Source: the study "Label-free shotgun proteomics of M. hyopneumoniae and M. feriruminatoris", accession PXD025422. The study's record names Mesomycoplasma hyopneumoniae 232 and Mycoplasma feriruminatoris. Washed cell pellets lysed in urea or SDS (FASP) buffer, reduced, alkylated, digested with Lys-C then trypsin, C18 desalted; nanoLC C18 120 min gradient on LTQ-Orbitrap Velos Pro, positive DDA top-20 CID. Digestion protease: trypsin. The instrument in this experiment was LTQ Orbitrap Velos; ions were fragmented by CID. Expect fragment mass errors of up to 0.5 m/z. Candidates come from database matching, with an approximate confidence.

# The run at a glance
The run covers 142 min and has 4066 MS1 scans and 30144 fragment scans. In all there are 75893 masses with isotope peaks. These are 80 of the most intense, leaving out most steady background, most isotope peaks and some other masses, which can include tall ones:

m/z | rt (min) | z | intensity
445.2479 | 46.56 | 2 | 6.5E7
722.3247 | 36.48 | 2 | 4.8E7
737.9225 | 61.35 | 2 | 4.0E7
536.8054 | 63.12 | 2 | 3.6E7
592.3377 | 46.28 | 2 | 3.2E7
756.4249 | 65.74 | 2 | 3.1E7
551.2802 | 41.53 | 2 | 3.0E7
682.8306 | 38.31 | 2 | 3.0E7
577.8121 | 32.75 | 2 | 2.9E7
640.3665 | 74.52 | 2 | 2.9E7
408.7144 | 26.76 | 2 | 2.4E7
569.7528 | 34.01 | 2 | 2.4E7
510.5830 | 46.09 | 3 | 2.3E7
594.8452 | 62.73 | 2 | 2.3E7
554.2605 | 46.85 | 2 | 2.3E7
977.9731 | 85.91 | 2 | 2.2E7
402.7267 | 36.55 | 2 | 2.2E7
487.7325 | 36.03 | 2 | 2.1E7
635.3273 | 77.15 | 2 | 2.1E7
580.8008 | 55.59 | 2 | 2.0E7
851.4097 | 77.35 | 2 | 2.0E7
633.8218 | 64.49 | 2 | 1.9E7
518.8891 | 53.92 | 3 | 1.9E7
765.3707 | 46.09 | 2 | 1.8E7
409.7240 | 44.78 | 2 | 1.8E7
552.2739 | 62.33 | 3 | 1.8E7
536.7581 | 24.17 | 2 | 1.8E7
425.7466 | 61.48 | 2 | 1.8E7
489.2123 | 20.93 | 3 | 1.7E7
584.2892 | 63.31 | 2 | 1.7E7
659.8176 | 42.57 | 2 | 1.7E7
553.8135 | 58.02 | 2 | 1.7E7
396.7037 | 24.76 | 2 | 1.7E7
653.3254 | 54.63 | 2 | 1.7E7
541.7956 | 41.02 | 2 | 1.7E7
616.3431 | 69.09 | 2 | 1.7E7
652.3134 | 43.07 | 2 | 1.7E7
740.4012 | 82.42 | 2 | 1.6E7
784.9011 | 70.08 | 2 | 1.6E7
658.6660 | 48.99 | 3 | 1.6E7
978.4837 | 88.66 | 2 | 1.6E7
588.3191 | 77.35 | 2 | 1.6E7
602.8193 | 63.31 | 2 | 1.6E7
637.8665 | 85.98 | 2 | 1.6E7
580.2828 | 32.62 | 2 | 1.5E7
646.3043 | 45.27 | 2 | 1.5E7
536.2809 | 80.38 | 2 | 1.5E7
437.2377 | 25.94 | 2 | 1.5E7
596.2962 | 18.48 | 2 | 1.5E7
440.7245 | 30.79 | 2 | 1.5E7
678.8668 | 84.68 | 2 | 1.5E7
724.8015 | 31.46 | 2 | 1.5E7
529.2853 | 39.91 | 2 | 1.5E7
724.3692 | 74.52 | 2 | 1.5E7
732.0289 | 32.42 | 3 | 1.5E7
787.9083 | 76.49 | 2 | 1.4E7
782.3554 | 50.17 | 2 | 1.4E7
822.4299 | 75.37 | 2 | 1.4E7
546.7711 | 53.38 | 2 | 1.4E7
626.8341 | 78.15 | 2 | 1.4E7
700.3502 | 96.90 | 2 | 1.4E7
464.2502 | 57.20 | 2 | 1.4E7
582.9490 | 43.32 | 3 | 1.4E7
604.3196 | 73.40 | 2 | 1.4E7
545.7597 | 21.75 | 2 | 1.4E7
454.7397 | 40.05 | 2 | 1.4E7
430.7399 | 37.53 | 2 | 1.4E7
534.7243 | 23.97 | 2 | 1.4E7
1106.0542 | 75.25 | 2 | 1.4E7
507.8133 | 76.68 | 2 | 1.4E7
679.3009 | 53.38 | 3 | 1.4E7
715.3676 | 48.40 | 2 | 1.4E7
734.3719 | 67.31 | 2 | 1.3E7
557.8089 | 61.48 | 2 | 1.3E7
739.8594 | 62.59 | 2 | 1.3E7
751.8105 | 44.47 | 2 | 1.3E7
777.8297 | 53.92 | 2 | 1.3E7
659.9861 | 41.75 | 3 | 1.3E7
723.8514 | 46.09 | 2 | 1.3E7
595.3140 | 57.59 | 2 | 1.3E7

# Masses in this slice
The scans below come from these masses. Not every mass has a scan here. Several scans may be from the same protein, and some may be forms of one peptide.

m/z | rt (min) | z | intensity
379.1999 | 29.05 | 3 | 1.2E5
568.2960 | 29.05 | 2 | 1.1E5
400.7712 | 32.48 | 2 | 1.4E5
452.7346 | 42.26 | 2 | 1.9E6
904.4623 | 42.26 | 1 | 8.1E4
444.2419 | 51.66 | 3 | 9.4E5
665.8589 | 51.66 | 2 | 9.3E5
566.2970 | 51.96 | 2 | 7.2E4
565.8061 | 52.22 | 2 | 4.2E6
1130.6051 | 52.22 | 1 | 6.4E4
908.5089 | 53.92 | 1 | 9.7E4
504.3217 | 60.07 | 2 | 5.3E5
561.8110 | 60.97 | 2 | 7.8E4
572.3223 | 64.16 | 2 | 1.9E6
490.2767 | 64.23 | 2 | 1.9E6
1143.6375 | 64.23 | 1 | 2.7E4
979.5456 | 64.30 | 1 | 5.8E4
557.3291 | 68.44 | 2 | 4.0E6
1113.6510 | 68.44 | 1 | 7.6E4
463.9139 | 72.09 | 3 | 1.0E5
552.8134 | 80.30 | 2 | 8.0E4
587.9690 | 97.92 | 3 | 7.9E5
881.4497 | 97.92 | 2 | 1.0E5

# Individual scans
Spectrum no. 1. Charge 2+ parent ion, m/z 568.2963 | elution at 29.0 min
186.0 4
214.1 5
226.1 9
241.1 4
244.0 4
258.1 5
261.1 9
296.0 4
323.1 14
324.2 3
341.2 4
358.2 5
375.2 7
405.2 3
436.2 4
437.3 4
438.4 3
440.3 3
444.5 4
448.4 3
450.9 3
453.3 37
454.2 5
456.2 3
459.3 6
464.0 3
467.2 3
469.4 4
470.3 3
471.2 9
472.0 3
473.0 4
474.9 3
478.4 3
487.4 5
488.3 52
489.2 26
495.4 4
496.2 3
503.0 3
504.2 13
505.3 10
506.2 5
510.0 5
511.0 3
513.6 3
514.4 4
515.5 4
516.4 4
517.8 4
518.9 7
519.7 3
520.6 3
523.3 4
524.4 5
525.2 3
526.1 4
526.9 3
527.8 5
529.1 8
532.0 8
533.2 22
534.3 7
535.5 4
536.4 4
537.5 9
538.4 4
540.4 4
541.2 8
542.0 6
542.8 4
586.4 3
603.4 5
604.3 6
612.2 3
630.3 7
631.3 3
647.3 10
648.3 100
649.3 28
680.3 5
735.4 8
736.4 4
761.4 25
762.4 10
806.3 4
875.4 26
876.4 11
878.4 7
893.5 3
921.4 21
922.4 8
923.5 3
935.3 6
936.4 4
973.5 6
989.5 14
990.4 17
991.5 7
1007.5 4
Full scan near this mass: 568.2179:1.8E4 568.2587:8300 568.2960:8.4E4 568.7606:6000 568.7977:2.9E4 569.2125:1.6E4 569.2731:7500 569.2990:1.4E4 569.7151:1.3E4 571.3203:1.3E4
ID: TRFQDLNNK
Certainty: confident
Source protein: Phosphoglycerate kinase (pgk, Q7WZ28, Mesomycoplasma hyopneumoniae)
Annotation: 241.1 b2-17, 258.1 b2, 261.1 y2, 358.2 y3-17, 375.2 y3, 405.2 b3, 471.2 y4-17, 472.0 y4-17 13C, 488.3 y4, 533.2 b4, 534.3 b4 13C, 630.3 b5-18, 648.3 b5, 649.3 b5 13C, 761.4 b6, 762.4 b6 13C, 875.4 b7, 876.4 b7 13C, 878.4 y7, 989.5 b8

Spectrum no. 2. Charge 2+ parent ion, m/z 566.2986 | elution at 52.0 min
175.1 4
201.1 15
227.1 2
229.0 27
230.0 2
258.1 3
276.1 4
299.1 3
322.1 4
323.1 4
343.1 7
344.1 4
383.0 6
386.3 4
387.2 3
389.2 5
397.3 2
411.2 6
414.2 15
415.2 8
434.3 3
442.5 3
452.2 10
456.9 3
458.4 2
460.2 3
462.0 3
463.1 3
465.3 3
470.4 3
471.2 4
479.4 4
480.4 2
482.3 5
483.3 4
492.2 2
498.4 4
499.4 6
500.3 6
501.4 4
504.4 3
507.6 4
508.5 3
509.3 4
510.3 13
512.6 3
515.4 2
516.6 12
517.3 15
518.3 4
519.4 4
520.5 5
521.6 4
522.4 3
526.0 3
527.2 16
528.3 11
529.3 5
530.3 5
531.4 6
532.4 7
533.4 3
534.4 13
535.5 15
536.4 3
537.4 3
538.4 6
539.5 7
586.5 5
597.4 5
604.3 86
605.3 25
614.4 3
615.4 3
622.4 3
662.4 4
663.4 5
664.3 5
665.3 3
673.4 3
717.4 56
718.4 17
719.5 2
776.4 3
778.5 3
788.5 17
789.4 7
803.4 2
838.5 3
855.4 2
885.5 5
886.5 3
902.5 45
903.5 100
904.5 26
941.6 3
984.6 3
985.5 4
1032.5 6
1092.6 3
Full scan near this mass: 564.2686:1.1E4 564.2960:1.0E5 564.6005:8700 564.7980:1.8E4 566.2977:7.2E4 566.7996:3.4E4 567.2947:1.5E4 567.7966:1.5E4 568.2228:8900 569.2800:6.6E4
ID: VEN(deam)AISQLEK
Certainty: fairly confident
Source protein: Phosphoglycerate kinase (pgk, Q7WZ28, Mesomycoplasma hyopneumoniae)
Annotation: 201.1 a2, 229.0 b2, 258.1 y2-18, 276.1 y2, 389.2 y3, 452.2 y8^2+, 510.3 b5-18, 516.6 y9^2+, 517.3 y4, 518.3 y4 13C, 528.3 b5, 529.3 b5 13C, 597.4 b6-18, 604.3 y5, 605.3 y5 13C, 717.4 y6, 718.4 y6 13C, 788.5 y7, 789.4 y7 13C, 838.5 b8-18, 885.5 y8-18, 903.5 y8, 904.5 y8 13C, 985.5 b9, 1032.5 y9

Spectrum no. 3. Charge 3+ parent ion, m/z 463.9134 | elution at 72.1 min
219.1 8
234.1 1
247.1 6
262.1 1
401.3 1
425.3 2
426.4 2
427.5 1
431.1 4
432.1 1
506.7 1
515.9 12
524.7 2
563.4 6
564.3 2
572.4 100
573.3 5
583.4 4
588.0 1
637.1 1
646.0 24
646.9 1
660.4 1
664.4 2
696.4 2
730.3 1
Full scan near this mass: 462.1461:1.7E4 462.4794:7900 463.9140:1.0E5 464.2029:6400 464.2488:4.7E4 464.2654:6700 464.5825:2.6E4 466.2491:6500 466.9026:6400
ID: VFINDAFGTLHR
Certainty: confident
Source protein: Phosphoglycerate kinase (pgk, Q7WZ28, Mesomycoplasma hyopneumoniae)
Annotation: 219.1 a2, 247.1 b2, 431.1 y11^3+, 515.9 y9^2+, 563.4 y10-18^2+, 572.4 y10^2+, 583.4 y5, 646.0 y11^2+, 660.4 b6

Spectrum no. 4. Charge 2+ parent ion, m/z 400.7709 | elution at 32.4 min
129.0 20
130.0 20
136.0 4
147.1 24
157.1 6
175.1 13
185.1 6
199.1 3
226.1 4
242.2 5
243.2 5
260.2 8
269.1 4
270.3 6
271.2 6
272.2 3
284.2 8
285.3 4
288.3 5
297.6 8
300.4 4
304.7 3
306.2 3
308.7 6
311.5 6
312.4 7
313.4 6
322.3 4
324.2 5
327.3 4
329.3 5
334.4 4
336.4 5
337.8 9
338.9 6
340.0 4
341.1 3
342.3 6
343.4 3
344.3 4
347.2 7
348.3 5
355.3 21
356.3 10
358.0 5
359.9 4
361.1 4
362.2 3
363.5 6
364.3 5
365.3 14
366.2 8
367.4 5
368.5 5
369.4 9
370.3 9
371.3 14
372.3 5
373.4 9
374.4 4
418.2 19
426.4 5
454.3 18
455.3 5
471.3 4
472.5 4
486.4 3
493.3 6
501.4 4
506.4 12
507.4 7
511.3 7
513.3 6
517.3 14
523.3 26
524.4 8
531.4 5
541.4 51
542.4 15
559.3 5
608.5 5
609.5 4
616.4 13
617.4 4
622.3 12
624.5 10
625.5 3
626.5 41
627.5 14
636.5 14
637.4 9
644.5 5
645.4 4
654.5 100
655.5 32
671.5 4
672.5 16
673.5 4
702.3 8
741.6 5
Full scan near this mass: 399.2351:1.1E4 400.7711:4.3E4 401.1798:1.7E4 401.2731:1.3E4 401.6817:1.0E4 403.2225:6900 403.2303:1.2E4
ID: RIIASLK
Certainty: confident
Source protein: Phosphoglycerate kinase (pgk, Q7WZ28, Mesomycoplasma hyopneumoniae)
Annotation: 129.0 a1 or y1-18, 147.1 y1, 260.2 y2, 270.3 b2, 329.3 y3-18, 347.2 y3, 355.3 a3, 365.3 b3-18, 418.2 y4, 454.3 b4, 455.3 b4 13C, 523.3 b5-18, 524.4 b5-18 13C, 531.4 y5, 541.4 b5, 542.4 b5 13C, 626.5 a6 or y6-18, 636.5 b6-18, 644.5 y6, 654.5 b6, 655.5 b6 13C

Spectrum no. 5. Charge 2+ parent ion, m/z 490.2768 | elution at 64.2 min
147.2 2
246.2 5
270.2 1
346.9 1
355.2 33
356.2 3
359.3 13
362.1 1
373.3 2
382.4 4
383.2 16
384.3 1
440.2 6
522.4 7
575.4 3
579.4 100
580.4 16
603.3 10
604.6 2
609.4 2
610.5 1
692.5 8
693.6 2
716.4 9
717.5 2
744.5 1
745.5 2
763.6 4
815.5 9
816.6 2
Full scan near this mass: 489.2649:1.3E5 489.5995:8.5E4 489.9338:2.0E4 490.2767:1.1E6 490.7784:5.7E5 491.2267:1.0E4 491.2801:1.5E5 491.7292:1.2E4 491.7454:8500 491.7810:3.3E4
ID: ESAIGYLVK
Certainty: confident
Source protein: Phosphoglycerate kinase (pgk, Q7WZ28, Mesomycoplasma hyopneumoniae)
Annotation: 147.2 y1, 246.2 y2, 270.2 b3-18, 359.3 y3, 373.3 a4, 382.4 y7^2+, 383.2 b4-18, 384.3 b4-18 13C, 440.2 b5-18, 522.4 y4, 579.4 y5, 580.4 y5 13C, 603.3 b6-18, 692.5 y6, 693.6 y6 13C, 716.4 b7-18, 717.5 b7-18 13C, 745.5 y7-18, 763.6 y7, 815.5 b8-18, 816.6 b8-18 13C

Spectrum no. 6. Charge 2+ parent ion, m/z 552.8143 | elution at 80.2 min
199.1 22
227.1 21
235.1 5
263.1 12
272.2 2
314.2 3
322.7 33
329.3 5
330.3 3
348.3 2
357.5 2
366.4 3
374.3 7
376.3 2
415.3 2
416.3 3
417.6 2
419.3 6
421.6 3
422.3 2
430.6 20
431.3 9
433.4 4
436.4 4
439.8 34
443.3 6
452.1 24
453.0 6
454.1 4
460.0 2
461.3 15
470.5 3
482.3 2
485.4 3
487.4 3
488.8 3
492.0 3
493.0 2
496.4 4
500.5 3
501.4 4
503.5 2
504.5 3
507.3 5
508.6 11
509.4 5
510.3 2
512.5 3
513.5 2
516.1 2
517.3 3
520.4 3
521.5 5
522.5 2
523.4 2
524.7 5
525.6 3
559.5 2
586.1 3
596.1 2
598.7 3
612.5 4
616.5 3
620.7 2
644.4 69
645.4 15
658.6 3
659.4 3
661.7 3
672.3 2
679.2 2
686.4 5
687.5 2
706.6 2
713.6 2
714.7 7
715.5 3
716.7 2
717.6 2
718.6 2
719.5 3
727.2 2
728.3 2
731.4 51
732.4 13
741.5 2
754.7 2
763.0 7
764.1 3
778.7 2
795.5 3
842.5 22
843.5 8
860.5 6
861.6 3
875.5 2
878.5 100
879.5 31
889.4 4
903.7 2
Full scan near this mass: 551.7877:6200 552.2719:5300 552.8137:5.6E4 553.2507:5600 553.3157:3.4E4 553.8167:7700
ID: LIFSPQRPF
Certainty: confident
Source protein: Phosphoglycerate kinase (pgk, Q7WZ28, Mesomycoplasma hyopneumoniae)
Annotation: 199.1 a2, 227.1 b2, 263.1 y2, 322.7 y5^2+, 374.3 b3, 419.3 y3, 439.8 y7^2+, 443.3 b4-18, 461.3 b4, 644.4 y5, 645.4 y5 13C, 686.4 b6, 687.5 b6 13C, 731.4 y6, 732.4 y6 13C, 842.5 b7, 843.5 b7 13C, 860.5 y7-18, 861.6 y7-18 13C, 878.5 y7, 879.5 y7 13C

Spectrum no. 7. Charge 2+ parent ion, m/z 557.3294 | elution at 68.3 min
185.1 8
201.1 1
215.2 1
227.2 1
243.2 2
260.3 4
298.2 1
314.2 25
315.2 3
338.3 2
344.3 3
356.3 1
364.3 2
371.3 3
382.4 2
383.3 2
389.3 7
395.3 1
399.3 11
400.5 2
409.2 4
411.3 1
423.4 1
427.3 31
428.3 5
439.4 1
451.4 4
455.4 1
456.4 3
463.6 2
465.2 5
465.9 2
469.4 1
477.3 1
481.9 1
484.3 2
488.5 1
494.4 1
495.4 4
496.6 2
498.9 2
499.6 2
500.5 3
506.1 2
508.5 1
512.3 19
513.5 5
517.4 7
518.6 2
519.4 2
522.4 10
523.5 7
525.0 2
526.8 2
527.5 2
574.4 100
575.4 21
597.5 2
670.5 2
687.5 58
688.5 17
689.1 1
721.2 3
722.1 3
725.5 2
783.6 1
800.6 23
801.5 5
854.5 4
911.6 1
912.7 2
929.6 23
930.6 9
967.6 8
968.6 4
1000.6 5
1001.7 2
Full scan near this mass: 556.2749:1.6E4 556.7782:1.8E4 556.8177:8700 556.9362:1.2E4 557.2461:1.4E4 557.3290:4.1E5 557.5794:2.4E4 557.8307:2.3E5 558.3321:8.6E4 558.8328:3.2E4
ID: LAEILGQEIK
Certainty: confident
Source protein: Phosphoglycerate kinase (pgk, Q7WZ28, Mesomycoplasma hyopneumoniae)
Annotation: 185.1 b2, 243.2 y2-17, 260.3 y2, 314.2 b3, 344.3 y6^2+, 371.3 y3-18, 389.3 y3, 399.3 a4, 409.2 b4-18, 427.3 b4, 428.3 b4 13C, 512.3 a5, 517.4 y4, 518.6 y4 13C, 522.4 b5-18, 574.4 y5, 575.4 y5 13C, 597.5 b6, 687.5 y6, 688.5 y6 13C, 725.5 b7, 800.6 y7, 801.5 y7 13C, 854.5 b8, 929.6 y8, 930.6 y8 13C, 967.6 b9, 968.6 b9 13C, 1000.6 y9, 1001.7 y9 13C

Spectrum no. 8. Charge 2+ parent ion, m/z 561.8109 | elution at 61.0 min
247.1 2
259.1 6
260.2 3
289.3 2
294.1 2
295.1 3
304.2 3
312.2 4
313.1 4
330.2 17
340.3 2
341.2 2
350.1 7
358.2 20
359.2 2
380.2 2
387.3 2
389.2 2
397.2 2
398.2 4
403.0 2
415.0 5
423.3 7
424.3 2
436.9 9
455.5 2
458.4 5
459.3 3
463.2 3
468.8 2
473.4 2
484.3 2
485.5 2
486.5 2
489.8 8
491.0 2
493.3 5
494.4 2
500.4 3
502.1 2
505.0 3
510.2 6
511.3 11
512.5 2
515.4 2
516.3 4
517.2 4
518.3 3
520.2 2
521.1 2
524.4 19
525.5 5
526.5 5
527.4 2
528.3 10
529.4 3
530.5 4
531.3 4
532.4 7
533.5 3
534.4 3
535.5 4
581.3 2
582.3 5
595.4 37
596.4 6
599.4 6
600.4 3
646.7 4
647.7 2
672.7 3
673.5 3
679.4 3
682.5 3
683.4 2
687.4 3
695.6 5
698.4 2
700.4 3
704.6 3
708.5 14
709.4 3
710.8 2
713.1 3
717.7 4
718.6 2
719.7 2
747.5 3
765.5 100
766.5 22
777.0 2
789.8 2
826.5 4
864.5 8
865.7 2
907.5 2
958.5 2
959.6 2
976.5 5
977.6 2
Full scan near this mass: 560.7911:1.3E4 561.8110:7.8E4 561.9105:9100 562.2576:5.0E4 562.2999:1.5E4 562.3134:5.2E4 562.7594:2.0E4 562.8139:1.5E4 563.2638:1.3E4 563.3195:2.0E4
ID: GSNVGIATYIK
Certainty: confident
Source protein: Phosphoglycerate kinase (pgk, Q7WZ28, Mesomycoplasma hyopneumoniae)
Annotation: 259.1 b3, 260.2 y2, 330.2 a4, 340.3 b4-18, 358.2 b4, 359.2 b4 13C, 397.2 b5-18, 398.2 b5-17, 423.3 y3, 424.3 y3 13C, 489.8 y9^2+, 511.3 b6-17, 524.4 y4, 525.5 y4 13C, 528.3 b6, 529.4 b6 13C, 581.3 b7-18, 582.3 b7-17, 595.4 y5, 596.4 y5 13C, 599.4 b7, 600.4 b7 13C, 700.4 b8, 708.5 y6, 709.4 y6 13C, 747.5 y7-18, 765.5 y7, 766.5 y7 13C, 864.5 y8, 865.7 y8 13C, 959.6 b10-17, 976.5 b10, 977.6 b10 13C

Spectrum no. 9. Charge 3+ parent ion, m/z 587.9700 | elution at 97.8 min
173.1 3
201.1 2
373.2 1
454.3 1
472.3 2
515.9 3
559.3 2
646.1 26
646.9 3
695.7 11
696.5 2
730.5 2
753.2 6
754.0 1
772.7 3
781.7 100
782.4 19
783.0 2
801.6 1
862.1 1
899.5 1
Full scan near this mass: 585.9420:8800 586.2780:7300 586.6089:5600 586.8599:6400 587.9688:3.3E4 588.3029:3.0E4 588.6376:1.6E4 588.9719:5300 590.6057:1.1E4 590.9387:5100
ID: SLGDVFINDAFGTLHR
Certainty: fairly confident
Source protein: Phosphoglycerate kinase (pgk, Q7WZ28, Mesomycoplasma hyopneumoniae)
Annotation: 173.1 a2, 201.1 b2, 373.2 b4, 472.3 b5, 515.9 y9^2+, 559.3 y15^3+, 646.1 y11^2+, 695.7 y12^2+, 730.5 y6, 753.2 y13^2+, 781.7 y14^2+

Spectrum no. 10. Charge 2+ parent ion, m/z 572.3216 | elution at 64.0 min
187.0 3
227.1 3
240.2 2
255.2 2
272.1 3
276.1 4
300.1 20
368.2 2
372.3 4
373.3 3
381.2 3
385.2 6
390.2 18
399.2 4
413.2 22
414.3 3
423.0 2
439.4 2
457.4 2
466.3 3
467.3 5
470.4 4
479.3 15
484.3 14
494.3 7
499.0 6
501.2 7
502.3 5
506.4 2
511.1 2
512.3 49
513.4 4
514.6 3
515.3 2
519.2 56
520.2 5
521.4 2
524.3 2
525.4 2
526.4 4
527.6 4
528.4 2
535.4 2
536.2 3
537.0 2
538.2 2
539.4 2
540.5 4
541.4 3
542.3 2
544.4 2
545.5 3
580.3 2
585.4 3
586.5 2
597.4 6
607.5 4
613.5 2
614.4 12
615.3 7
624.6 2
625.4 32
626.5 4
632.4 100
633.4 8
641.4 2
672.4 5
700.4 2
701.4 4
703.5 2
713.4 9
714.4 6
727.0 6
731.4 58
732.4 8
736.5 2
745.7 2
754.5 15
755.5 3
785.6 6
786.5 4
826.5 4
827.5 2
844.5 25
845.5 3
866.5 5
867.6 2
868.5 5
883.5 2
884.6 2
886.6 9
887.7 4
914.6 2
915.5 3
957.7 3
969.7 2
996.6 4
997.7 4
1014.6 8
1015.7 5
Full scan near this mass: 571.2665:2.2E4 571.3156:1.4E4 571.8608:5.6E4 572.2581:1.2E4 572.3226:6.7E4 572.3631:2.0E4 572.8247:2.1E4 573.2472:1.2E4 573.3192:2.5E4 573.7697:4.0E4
ID: GEILVLENTR
Certainty: confident
Source protein: Phosphoglycerate kinase (pgk, Q7WZ28, Mesomycoplasma hyopneumoniae)
Annotation: 187.0 b2, 272.1 a3, 276.1 y2, 300.1 b3, 372.3 y3-18, 385.2 a4, 390.2 y3, 413.2 b4, 414.3 b4 13C, 479.3 y8^2+, 484.3 a5, 494.3 b5-18, 512.3 b5, 513.4 b5 13C, 519.2 y4, 520.2 y4 13C, 597.4 a6, 607.5 b6-18, 614.4 y5-18, 625.4 b6, 626.5 b6 13C, 632.4 y5, 633.4 y5 13C, 713.4 y6-18, 731.4 y6, 732.4 y6 13C, 754.5 b7, 755.5 b7 13C, 826.5 y7-18, 844.5 y7, 845.5 y7 13C, 868.5 b8, 957.7 y8

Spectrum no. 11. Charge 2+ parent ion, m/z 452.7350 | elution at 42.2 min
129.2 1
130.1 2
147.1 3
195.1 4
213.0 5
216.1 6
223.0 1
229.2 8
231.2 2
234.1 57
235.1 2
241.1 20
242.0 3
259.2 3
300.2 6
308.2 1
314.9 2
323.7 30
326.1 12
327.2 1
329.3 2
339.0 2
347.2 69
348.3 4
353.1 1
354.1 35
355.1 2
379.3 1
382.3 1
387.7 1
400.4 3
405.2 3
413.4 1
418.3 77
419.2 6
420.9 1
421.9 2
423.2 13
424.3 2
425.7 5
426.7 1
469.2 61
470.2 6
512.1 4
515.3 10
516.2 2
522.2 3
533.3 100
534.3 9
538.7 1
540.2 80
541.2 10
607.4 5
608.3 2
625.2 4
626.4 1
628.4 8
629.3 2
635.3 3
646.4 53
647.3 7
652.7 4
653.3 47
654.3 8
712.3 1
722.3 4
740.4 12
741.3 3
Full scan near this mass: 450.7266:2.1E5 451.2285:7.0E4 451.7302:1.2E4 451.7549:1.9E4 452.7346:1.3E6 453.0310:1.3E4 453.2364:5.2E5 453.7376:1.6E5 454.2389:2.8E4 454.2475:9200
ID: EELDALSK
Certainty: confident
Source protein: Phosphoglycerate kinase (pgk, Q7WZ28, Mesomycoplasma hyopneumoniae)
Annotation: 147.1 y1, 216.1 y2-18, 234.1 y2, 241.1 b2-18, 259.2 b2, 323.7 y6^2+, 329.3 y3-18, 347.2 y3, 354.1 b3-18, 355.1 b3-18 13C, 418.3 y4, 419.2 y4 13C, 469.2 b4-18, 470.2 b4-18 13C, 515.3 y5-18, 533.3 y5, 534.3 y5 13C, 628.4 y6-18, 629.3 y6-18 13C, 646.4 y6, 647.3 y6 13C, 653.3 b6-18, 654.3 b6-18 13C, 740.4 b7-18, 741.3 b7-18 13C

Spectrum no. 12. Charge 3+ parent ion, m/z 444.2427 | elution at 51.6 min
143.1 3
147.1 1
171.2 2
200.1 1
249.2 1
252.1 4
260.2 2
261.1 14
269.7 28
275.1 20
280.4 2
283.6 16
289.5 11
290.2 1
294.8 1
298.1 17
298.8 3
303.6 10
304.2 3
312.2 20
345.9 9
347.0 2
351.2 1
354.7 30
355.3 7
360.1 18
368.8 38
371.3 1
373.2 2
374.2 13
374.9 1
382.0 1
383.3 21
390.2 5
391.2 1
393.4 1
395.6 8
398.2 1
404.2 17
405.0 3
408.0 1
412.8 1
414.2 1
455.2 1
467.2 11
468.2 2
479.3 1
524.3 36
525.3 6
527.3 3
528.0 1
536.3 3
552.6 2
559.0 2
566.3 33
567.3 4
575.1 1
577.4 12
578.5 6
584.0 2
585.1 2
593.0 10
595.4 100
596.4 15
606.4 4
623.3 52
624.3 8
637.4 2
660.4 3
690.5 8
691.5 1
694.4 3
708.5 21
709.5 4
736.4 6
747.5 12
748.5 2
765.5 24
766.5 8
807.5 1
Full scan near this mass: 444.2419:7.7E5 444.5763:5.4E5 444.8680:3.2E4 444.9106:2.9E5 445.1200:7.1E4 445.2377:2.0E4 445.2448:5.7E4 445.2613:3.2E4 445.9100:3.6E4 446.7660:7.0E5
Relative to scan 8, this peptide measures about 208.10 Da heavier. Recurring here: that scan's y2, y4, y5, y6 and y7. Moved by the same mass: that scan's b3 to 467.2 (b5 here), b4 to 566.3 (b6 here), b6 to 736.4 (b8 here).
ID: AHGSNVGIATYIK
Certainty: confident
Source protein: Phosphoglycerate kinase (pgk, Q7WZ28, Mesomycoplasma hyopneumoniae)
Annotation: 260.2 y2, 283.6 b6^2+, 312.2 b7^2+, 345.9 y6-18^2+, 354.7 y6^2+, 368.8 b8^2+, 374.2 y7-18^2+, 383.3 y7^2+, 404.2 b9^2+, 467.2 b5, 468.2 b5 13C, 524.3 y4, 525.3 y4 13C, 527.3 b11-18^2+, 536.3 b11^2+, 566.3 b6, 567.3 b6 13C, 577.4 y5-18, 578.5 y5-18 13C, 593.0 b12^2+, 595.4 y5, 596.4 y5 13C, 623.3 b7, 624.3 b7 13C, 690.5 y6-18, 691.5 y6-18 13C, 708.5 y6, 709.5 y6 13C, 736.4 b8, 747.5 y7-18, 748.5 y7-18 13C, 765.5 y7, 766.5 y7 13C

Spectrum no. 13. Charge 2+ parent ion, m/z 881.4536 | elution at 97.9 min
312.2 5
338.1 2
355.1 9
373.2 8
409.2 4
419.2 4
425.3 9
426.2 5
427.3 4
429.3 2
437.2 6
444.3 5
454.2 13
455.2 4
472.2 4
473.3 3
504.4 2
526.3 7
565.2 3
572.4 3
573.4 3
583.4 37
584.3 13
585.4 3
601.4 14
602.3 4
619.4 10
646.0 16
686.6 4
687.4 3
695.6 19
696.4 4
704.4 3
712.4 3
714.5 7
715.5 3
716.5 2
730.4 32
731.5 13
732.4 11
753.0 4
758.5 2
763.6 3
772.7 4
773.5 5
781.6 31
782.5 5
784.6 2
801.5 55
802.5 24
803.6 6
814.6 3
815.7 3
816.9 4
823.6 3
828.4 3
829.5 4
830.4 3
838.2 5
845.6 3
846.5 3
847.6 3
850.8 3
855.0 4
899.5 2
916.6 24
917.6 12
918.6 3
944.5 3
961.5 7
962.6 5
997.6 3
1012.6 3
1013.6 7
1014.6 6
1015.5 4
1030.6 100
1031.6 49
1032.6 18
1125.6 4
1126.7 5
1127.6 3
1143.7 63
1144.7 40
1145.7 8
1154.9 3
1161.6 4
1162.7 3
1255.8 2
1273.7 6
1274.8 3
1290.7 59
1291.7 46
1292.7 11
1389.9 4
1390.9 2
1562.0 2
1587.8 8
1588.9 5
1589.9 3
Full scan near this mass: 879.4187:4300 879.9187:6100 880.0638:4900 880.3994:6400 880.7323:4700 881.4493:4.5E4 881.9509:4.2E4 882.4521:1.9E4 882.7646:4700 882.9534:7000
Same neutral mass as scan 9, at another charge and at about the same time. Shared peaks include that scan's b4, y6, y11^2+, y12^2+ and y14^2+.
ID: SLGDVFINDAFGTLHR
Certainty: confident
Source protein: Phosphoglycerate kinase (pgk, Q7WZ28, Mesomycoplasma hyopneumoniae)
Annotation: 312.2 y2, 355.1 b4-18, 373.2 b4, 425.3 y3, 444.3 a5, 454.2 b5-18, 455.2 b5-18 13C, 526.3 y4, 583.4 y5, 584.3 y5 13C, 601.4 b6-18, 602.3 b6-18 13C, 619.4 b6, 646.0 y11^2+, 695.6 y12^2+, 704.4 a7, 712.4 y6-18, 714.5 b7-18, 730.4 y6, 731.5 y6 13C, 732.4 b7, 781.6 y14^2+, 801.5 y7, 802.5 y7 13C, 828.4 b8-18, 829.5 b8-17, 846.5 b8, 899.5 y8-17, 916.6 y8, 917.6 y8 13C, 944.5 b9-17, 961.5 b9, 962.6 b9 13C, 1012.6 y9-18, 1013.6 y9-17, 1030.6 y9, 1031.6 y9 13C, 1032.6 b10, 1125.6 y10-18, 1126.7 y10-17, 1127.6 y10-17 13C, 1143.7 y10, 1144.7 y10 13C, 1161.6 b11-18, 1273.7 y11-17, 1274.8 y11-17 13C, 1290.7 y11, 1291.7 y11 13C, 1389.9 y12, 1390.9 y12 13C, 1587.8 b15, 1588.9 b15 13C

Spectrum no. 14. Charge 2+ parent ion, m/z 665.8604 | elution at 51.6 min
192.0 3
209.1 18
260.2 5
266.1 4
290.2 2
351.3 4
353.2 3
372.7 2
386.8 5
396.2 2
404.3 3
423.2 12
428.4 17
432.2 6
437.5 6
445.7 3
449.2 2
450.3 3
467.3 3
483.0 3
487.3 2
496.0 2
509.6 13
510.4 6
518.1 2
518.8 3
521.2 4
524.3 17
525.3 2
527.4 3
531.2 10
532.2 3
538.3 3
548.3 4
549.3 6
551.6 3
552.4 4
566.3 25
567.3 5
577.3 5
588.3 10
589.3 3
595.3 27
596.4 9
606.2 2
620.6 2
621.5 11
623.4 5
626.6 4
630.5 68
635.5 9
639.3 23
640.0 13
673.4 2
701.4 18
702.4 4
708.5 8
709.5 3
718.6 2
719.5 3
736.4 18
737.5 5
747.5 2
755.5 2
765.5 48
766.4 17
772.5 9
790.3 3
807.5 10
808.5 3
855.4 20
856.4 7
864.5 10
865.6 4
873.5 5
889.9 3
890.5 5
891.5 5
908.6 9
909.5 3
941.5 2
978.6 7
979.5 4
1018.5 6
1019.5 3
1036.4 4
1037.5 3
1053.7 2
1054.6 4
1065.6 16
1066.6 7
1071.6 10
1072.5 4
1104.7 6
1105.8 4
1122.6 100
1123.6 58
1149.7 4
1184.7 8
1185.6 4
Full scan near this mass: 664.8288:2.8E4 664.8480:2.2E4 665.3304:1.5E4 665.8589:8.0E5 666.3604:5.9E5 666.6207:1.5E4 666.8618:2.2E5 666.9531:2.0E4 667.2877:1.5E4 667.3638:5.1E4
The same neutral mass as scan 12, in a different charge state and at about the same time. Shared peaks include scan 12's b6, b7, b8, y2, y4, y5, y6 and y7.
ID: AHGSNVGIATYIK
Certainty: confident
Source protein: Phosphoglycerate kinase (pgk, Q7WZ28, Mesomycoplasma hyopneumoniae)
Annotation: 209.1 b2, 260.2 y2, 266.1 b3, 353.2 b4, 423.2 y3, 449.2 b5-18, 450.3 b5-17, 467.3 b5, 524.3 y4, 525.3 y4 13C, 538.3 a6, 548.3 b6-18, 549.3 b6-17, 566.3 b6, 567.3 b6 13C, 577.3 y5-18, 595.3 y5, 596.4 y5 13C, 606.2 b7-17, 621.5 y12-18^2+, 623.4 b7, 630.5 y12^2+, 708.5 y6, 709.5 y6 13C, 736.4 b8, 737.5 b8 13C, 747.5 y7-18, 765.5 y7, 766.4 y7 13C, 790.3 b9-17, 807.5 b9, 808.5 b9 13C, 864.5 y8, 865.6 y8 13C, 890.5 b10-18, 891.5 b10-17, 908.6 b10, 909.5 b10 13C, 978.6 y9, 979.5 y9 13C, 1065.6 y10, 1066.6 y10 13C, 1071.6 b11, 1072.5 b11 13C, 1104.7 y11-18, 1105.8 y11-18 13C, 1122.6 y11, 1123.6 y11 13C, 1184.7 b12, 1185.6 b12 13C

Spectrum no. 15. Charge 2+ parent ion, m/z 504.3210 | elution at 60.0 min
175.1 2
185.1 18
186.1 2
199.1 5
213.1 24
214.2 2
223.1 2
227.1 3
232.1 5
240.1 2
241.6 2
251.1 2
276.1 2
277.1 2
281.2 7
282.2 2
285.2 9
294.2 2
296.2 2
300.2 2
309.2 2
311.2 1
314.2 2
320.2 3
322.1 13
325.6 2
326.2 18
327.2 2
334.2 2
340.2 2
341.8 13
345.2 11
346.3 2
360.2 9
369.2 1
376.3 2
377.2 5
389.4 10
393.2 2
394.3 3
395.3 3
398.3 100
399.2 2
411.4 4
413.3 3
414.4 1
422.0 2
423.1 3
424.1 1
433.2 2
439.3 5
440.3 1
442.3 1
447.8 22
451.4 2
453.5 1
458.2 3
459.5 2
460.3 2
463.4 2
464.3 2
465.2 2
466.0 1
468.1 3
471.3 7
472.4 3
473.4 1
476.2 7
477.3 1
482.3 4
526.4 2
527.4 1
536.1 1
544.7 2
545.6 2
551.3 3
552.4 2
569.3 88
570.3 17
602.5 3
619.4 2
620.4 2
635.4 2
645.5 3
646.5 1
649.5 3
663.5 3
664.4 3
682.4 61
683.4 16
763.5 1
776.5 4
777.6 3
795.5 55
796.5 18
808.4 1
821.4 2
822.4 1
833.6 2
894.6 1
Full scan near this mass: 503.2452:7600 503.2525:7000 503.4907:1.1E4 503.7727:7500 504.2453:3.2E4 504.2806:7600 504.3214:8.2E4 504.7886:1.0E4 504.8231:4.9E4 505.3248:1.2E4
ID: LVILSHLGR
Certainty: confident
Source protein: Phosphoglycerate kinase (pgk, Q7WZ28, Mesomycoplasma hyopneumoniae)
Annotation: 185.1 a2, 213.1 b2, 232.1 y2, 285.2 y5^2+, 326.2 b3, 341.8 y6^2+, 345.2 y3, 398.3 y7^2+, 439.3 b4, 440.3 b4 13C, 447.8 y8^2+, 464.3 y4-18, 482.3 y4, 551.3 y5-18, 569.3 y5, 570.3 y5 13C, 663.5 b6, 682.4 y6, 683.4 y6 13C, 776.5 b7, 795.5 y7, 796.5 y7 13C

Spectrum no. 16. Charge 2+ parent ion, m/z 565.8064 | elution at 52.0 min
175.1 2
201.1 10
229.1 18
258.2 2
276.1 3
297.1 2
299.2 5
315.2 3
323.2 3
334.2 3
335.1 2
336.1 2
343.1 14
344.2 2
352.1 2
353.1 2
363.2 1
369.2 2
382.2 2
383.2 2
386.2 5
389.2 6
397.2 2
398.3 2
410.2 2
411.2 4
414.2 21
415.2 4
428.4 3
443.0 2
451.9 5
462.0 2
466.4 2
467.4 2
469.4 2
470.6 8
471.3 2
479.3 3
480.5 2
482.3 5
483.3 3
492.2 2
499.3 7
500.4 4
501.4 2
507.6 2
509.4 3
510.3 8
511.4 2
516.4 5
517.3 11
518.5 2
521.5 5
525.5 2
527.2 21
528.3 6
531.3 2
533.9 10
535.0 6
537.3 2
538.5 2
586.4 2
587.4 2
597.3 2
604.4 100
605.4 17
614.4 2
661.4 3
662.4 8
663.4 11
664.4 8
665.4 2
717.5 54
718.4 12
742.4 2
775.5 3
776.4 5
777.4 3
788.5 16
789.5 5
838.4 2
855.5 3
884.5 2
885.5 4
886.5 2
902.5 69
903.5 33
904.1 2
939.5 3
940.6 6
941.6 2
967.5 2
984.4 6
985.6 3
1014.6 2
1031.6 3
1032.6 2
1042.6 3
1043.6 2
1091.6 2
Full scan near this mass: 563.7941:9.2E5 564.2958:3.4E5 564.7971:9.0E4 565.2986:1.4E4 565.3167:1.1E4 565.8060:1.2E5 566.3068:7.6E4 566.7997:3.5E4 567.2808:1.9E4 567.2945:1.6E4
Relative to scan 2, the neutral mass is about 0.98 Da lighter. The peaks in common include that scan's b2, y2, y3, y4, y5, y6 and y7.
ID: VENAISQLEK
Certainty: confident
Source protein: Phosphoglycerate kinase (pgk, Q7WZ28, Mesomycoplasma hyopneumoniae)
Annotation: 201.1 a2, 229.1 b2, 258.2 y2-18, 276.1 y2, 315.2 a3, 343.1 b3, 386.2 a4, 389.2 y3, 397.2 b4-17, 414.2 b4, 415.2 b4 13C, 509.4 b5-18, 510.3 b5-17, 511.4 b5-17 13C, 517.3 y4, 518.5 y4 13C, 527.2 b5, 528.3 b5 13C, 604.4 y5, 605.4 y5 13C, 717.5 y6, 718.4 y6 13C, 788.5 y7, 789.5 y7 13C, 855.5 b8, 885.5 y8-17, 886.5 y8-17 13C, 902.5 y8, 903.5 y8 13C, 984.4 b9, 985.6 b9 13C, 1031.6 y9, 1032.6 y9 13C

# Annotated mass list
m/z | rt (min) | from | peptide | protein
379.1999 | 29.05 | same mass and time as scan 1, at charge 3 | TRFQDLNNK | pgk
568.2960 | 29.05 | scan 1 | TRFQDLNNK | pgk
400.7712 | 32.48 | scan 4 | RIIASLK | pgk
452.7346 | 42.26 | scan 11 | EELDALSK | pgk
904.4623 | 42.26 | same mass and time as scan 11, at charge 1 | EELDALSK | pgk
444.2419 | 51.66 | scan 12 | AHGSNVGIATYIK | pgk
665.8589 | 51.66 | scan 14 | AHGSNVGIATYIK | pgk
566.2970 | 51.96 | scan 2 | VEN(deam)AISQLEK | pgk
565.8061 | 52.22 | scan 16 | VENAISQLEK | pgk
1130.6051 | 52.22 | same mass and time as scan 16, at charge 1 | VENAISQLEK | pgk
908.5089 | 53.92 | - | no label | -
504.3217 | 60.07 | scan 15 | LVILSHLGR | pgk
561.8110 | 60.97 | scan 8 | GSNVGIATYIK | pgk
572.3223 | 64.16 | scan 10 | GEILVLENTR | pgk
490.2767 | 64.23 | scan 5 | ESAIGYLVK | pgk
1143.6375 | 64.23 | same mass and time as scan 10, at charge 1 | GEILVLENTR | pgk
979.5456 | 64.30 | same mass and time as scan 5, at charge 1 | ESAIGYLVK | pgk
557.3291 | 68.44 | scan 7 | LAEILGQEIK | pgk
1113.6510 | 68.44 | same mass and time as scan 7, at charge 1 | LAEILGQEIK | pgk
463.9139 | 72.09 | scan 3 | VFINDAFGTLHR | pgk
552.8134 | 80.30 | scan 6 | LIFSPQRPF | pgk
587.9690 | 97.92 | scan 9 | SLGDVFINDAFGTLHR | pgk
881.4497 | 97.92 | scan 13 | SLGDVFINDAFGTLHR | pgk

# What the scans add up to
- Scans 1, 2, 3, 4, 5, 6, 7, 8, 9, 10, 11, 12, 13, 14, 15 and 16: 13 peptides of Phosphoglycerate kinase (pgk, Q7WZ28, Mesomycoplasma hyopneumoniae). These scans cover residues 41-47, 59-67, 86-95, 105-131 and 146-200 of its 404 residues.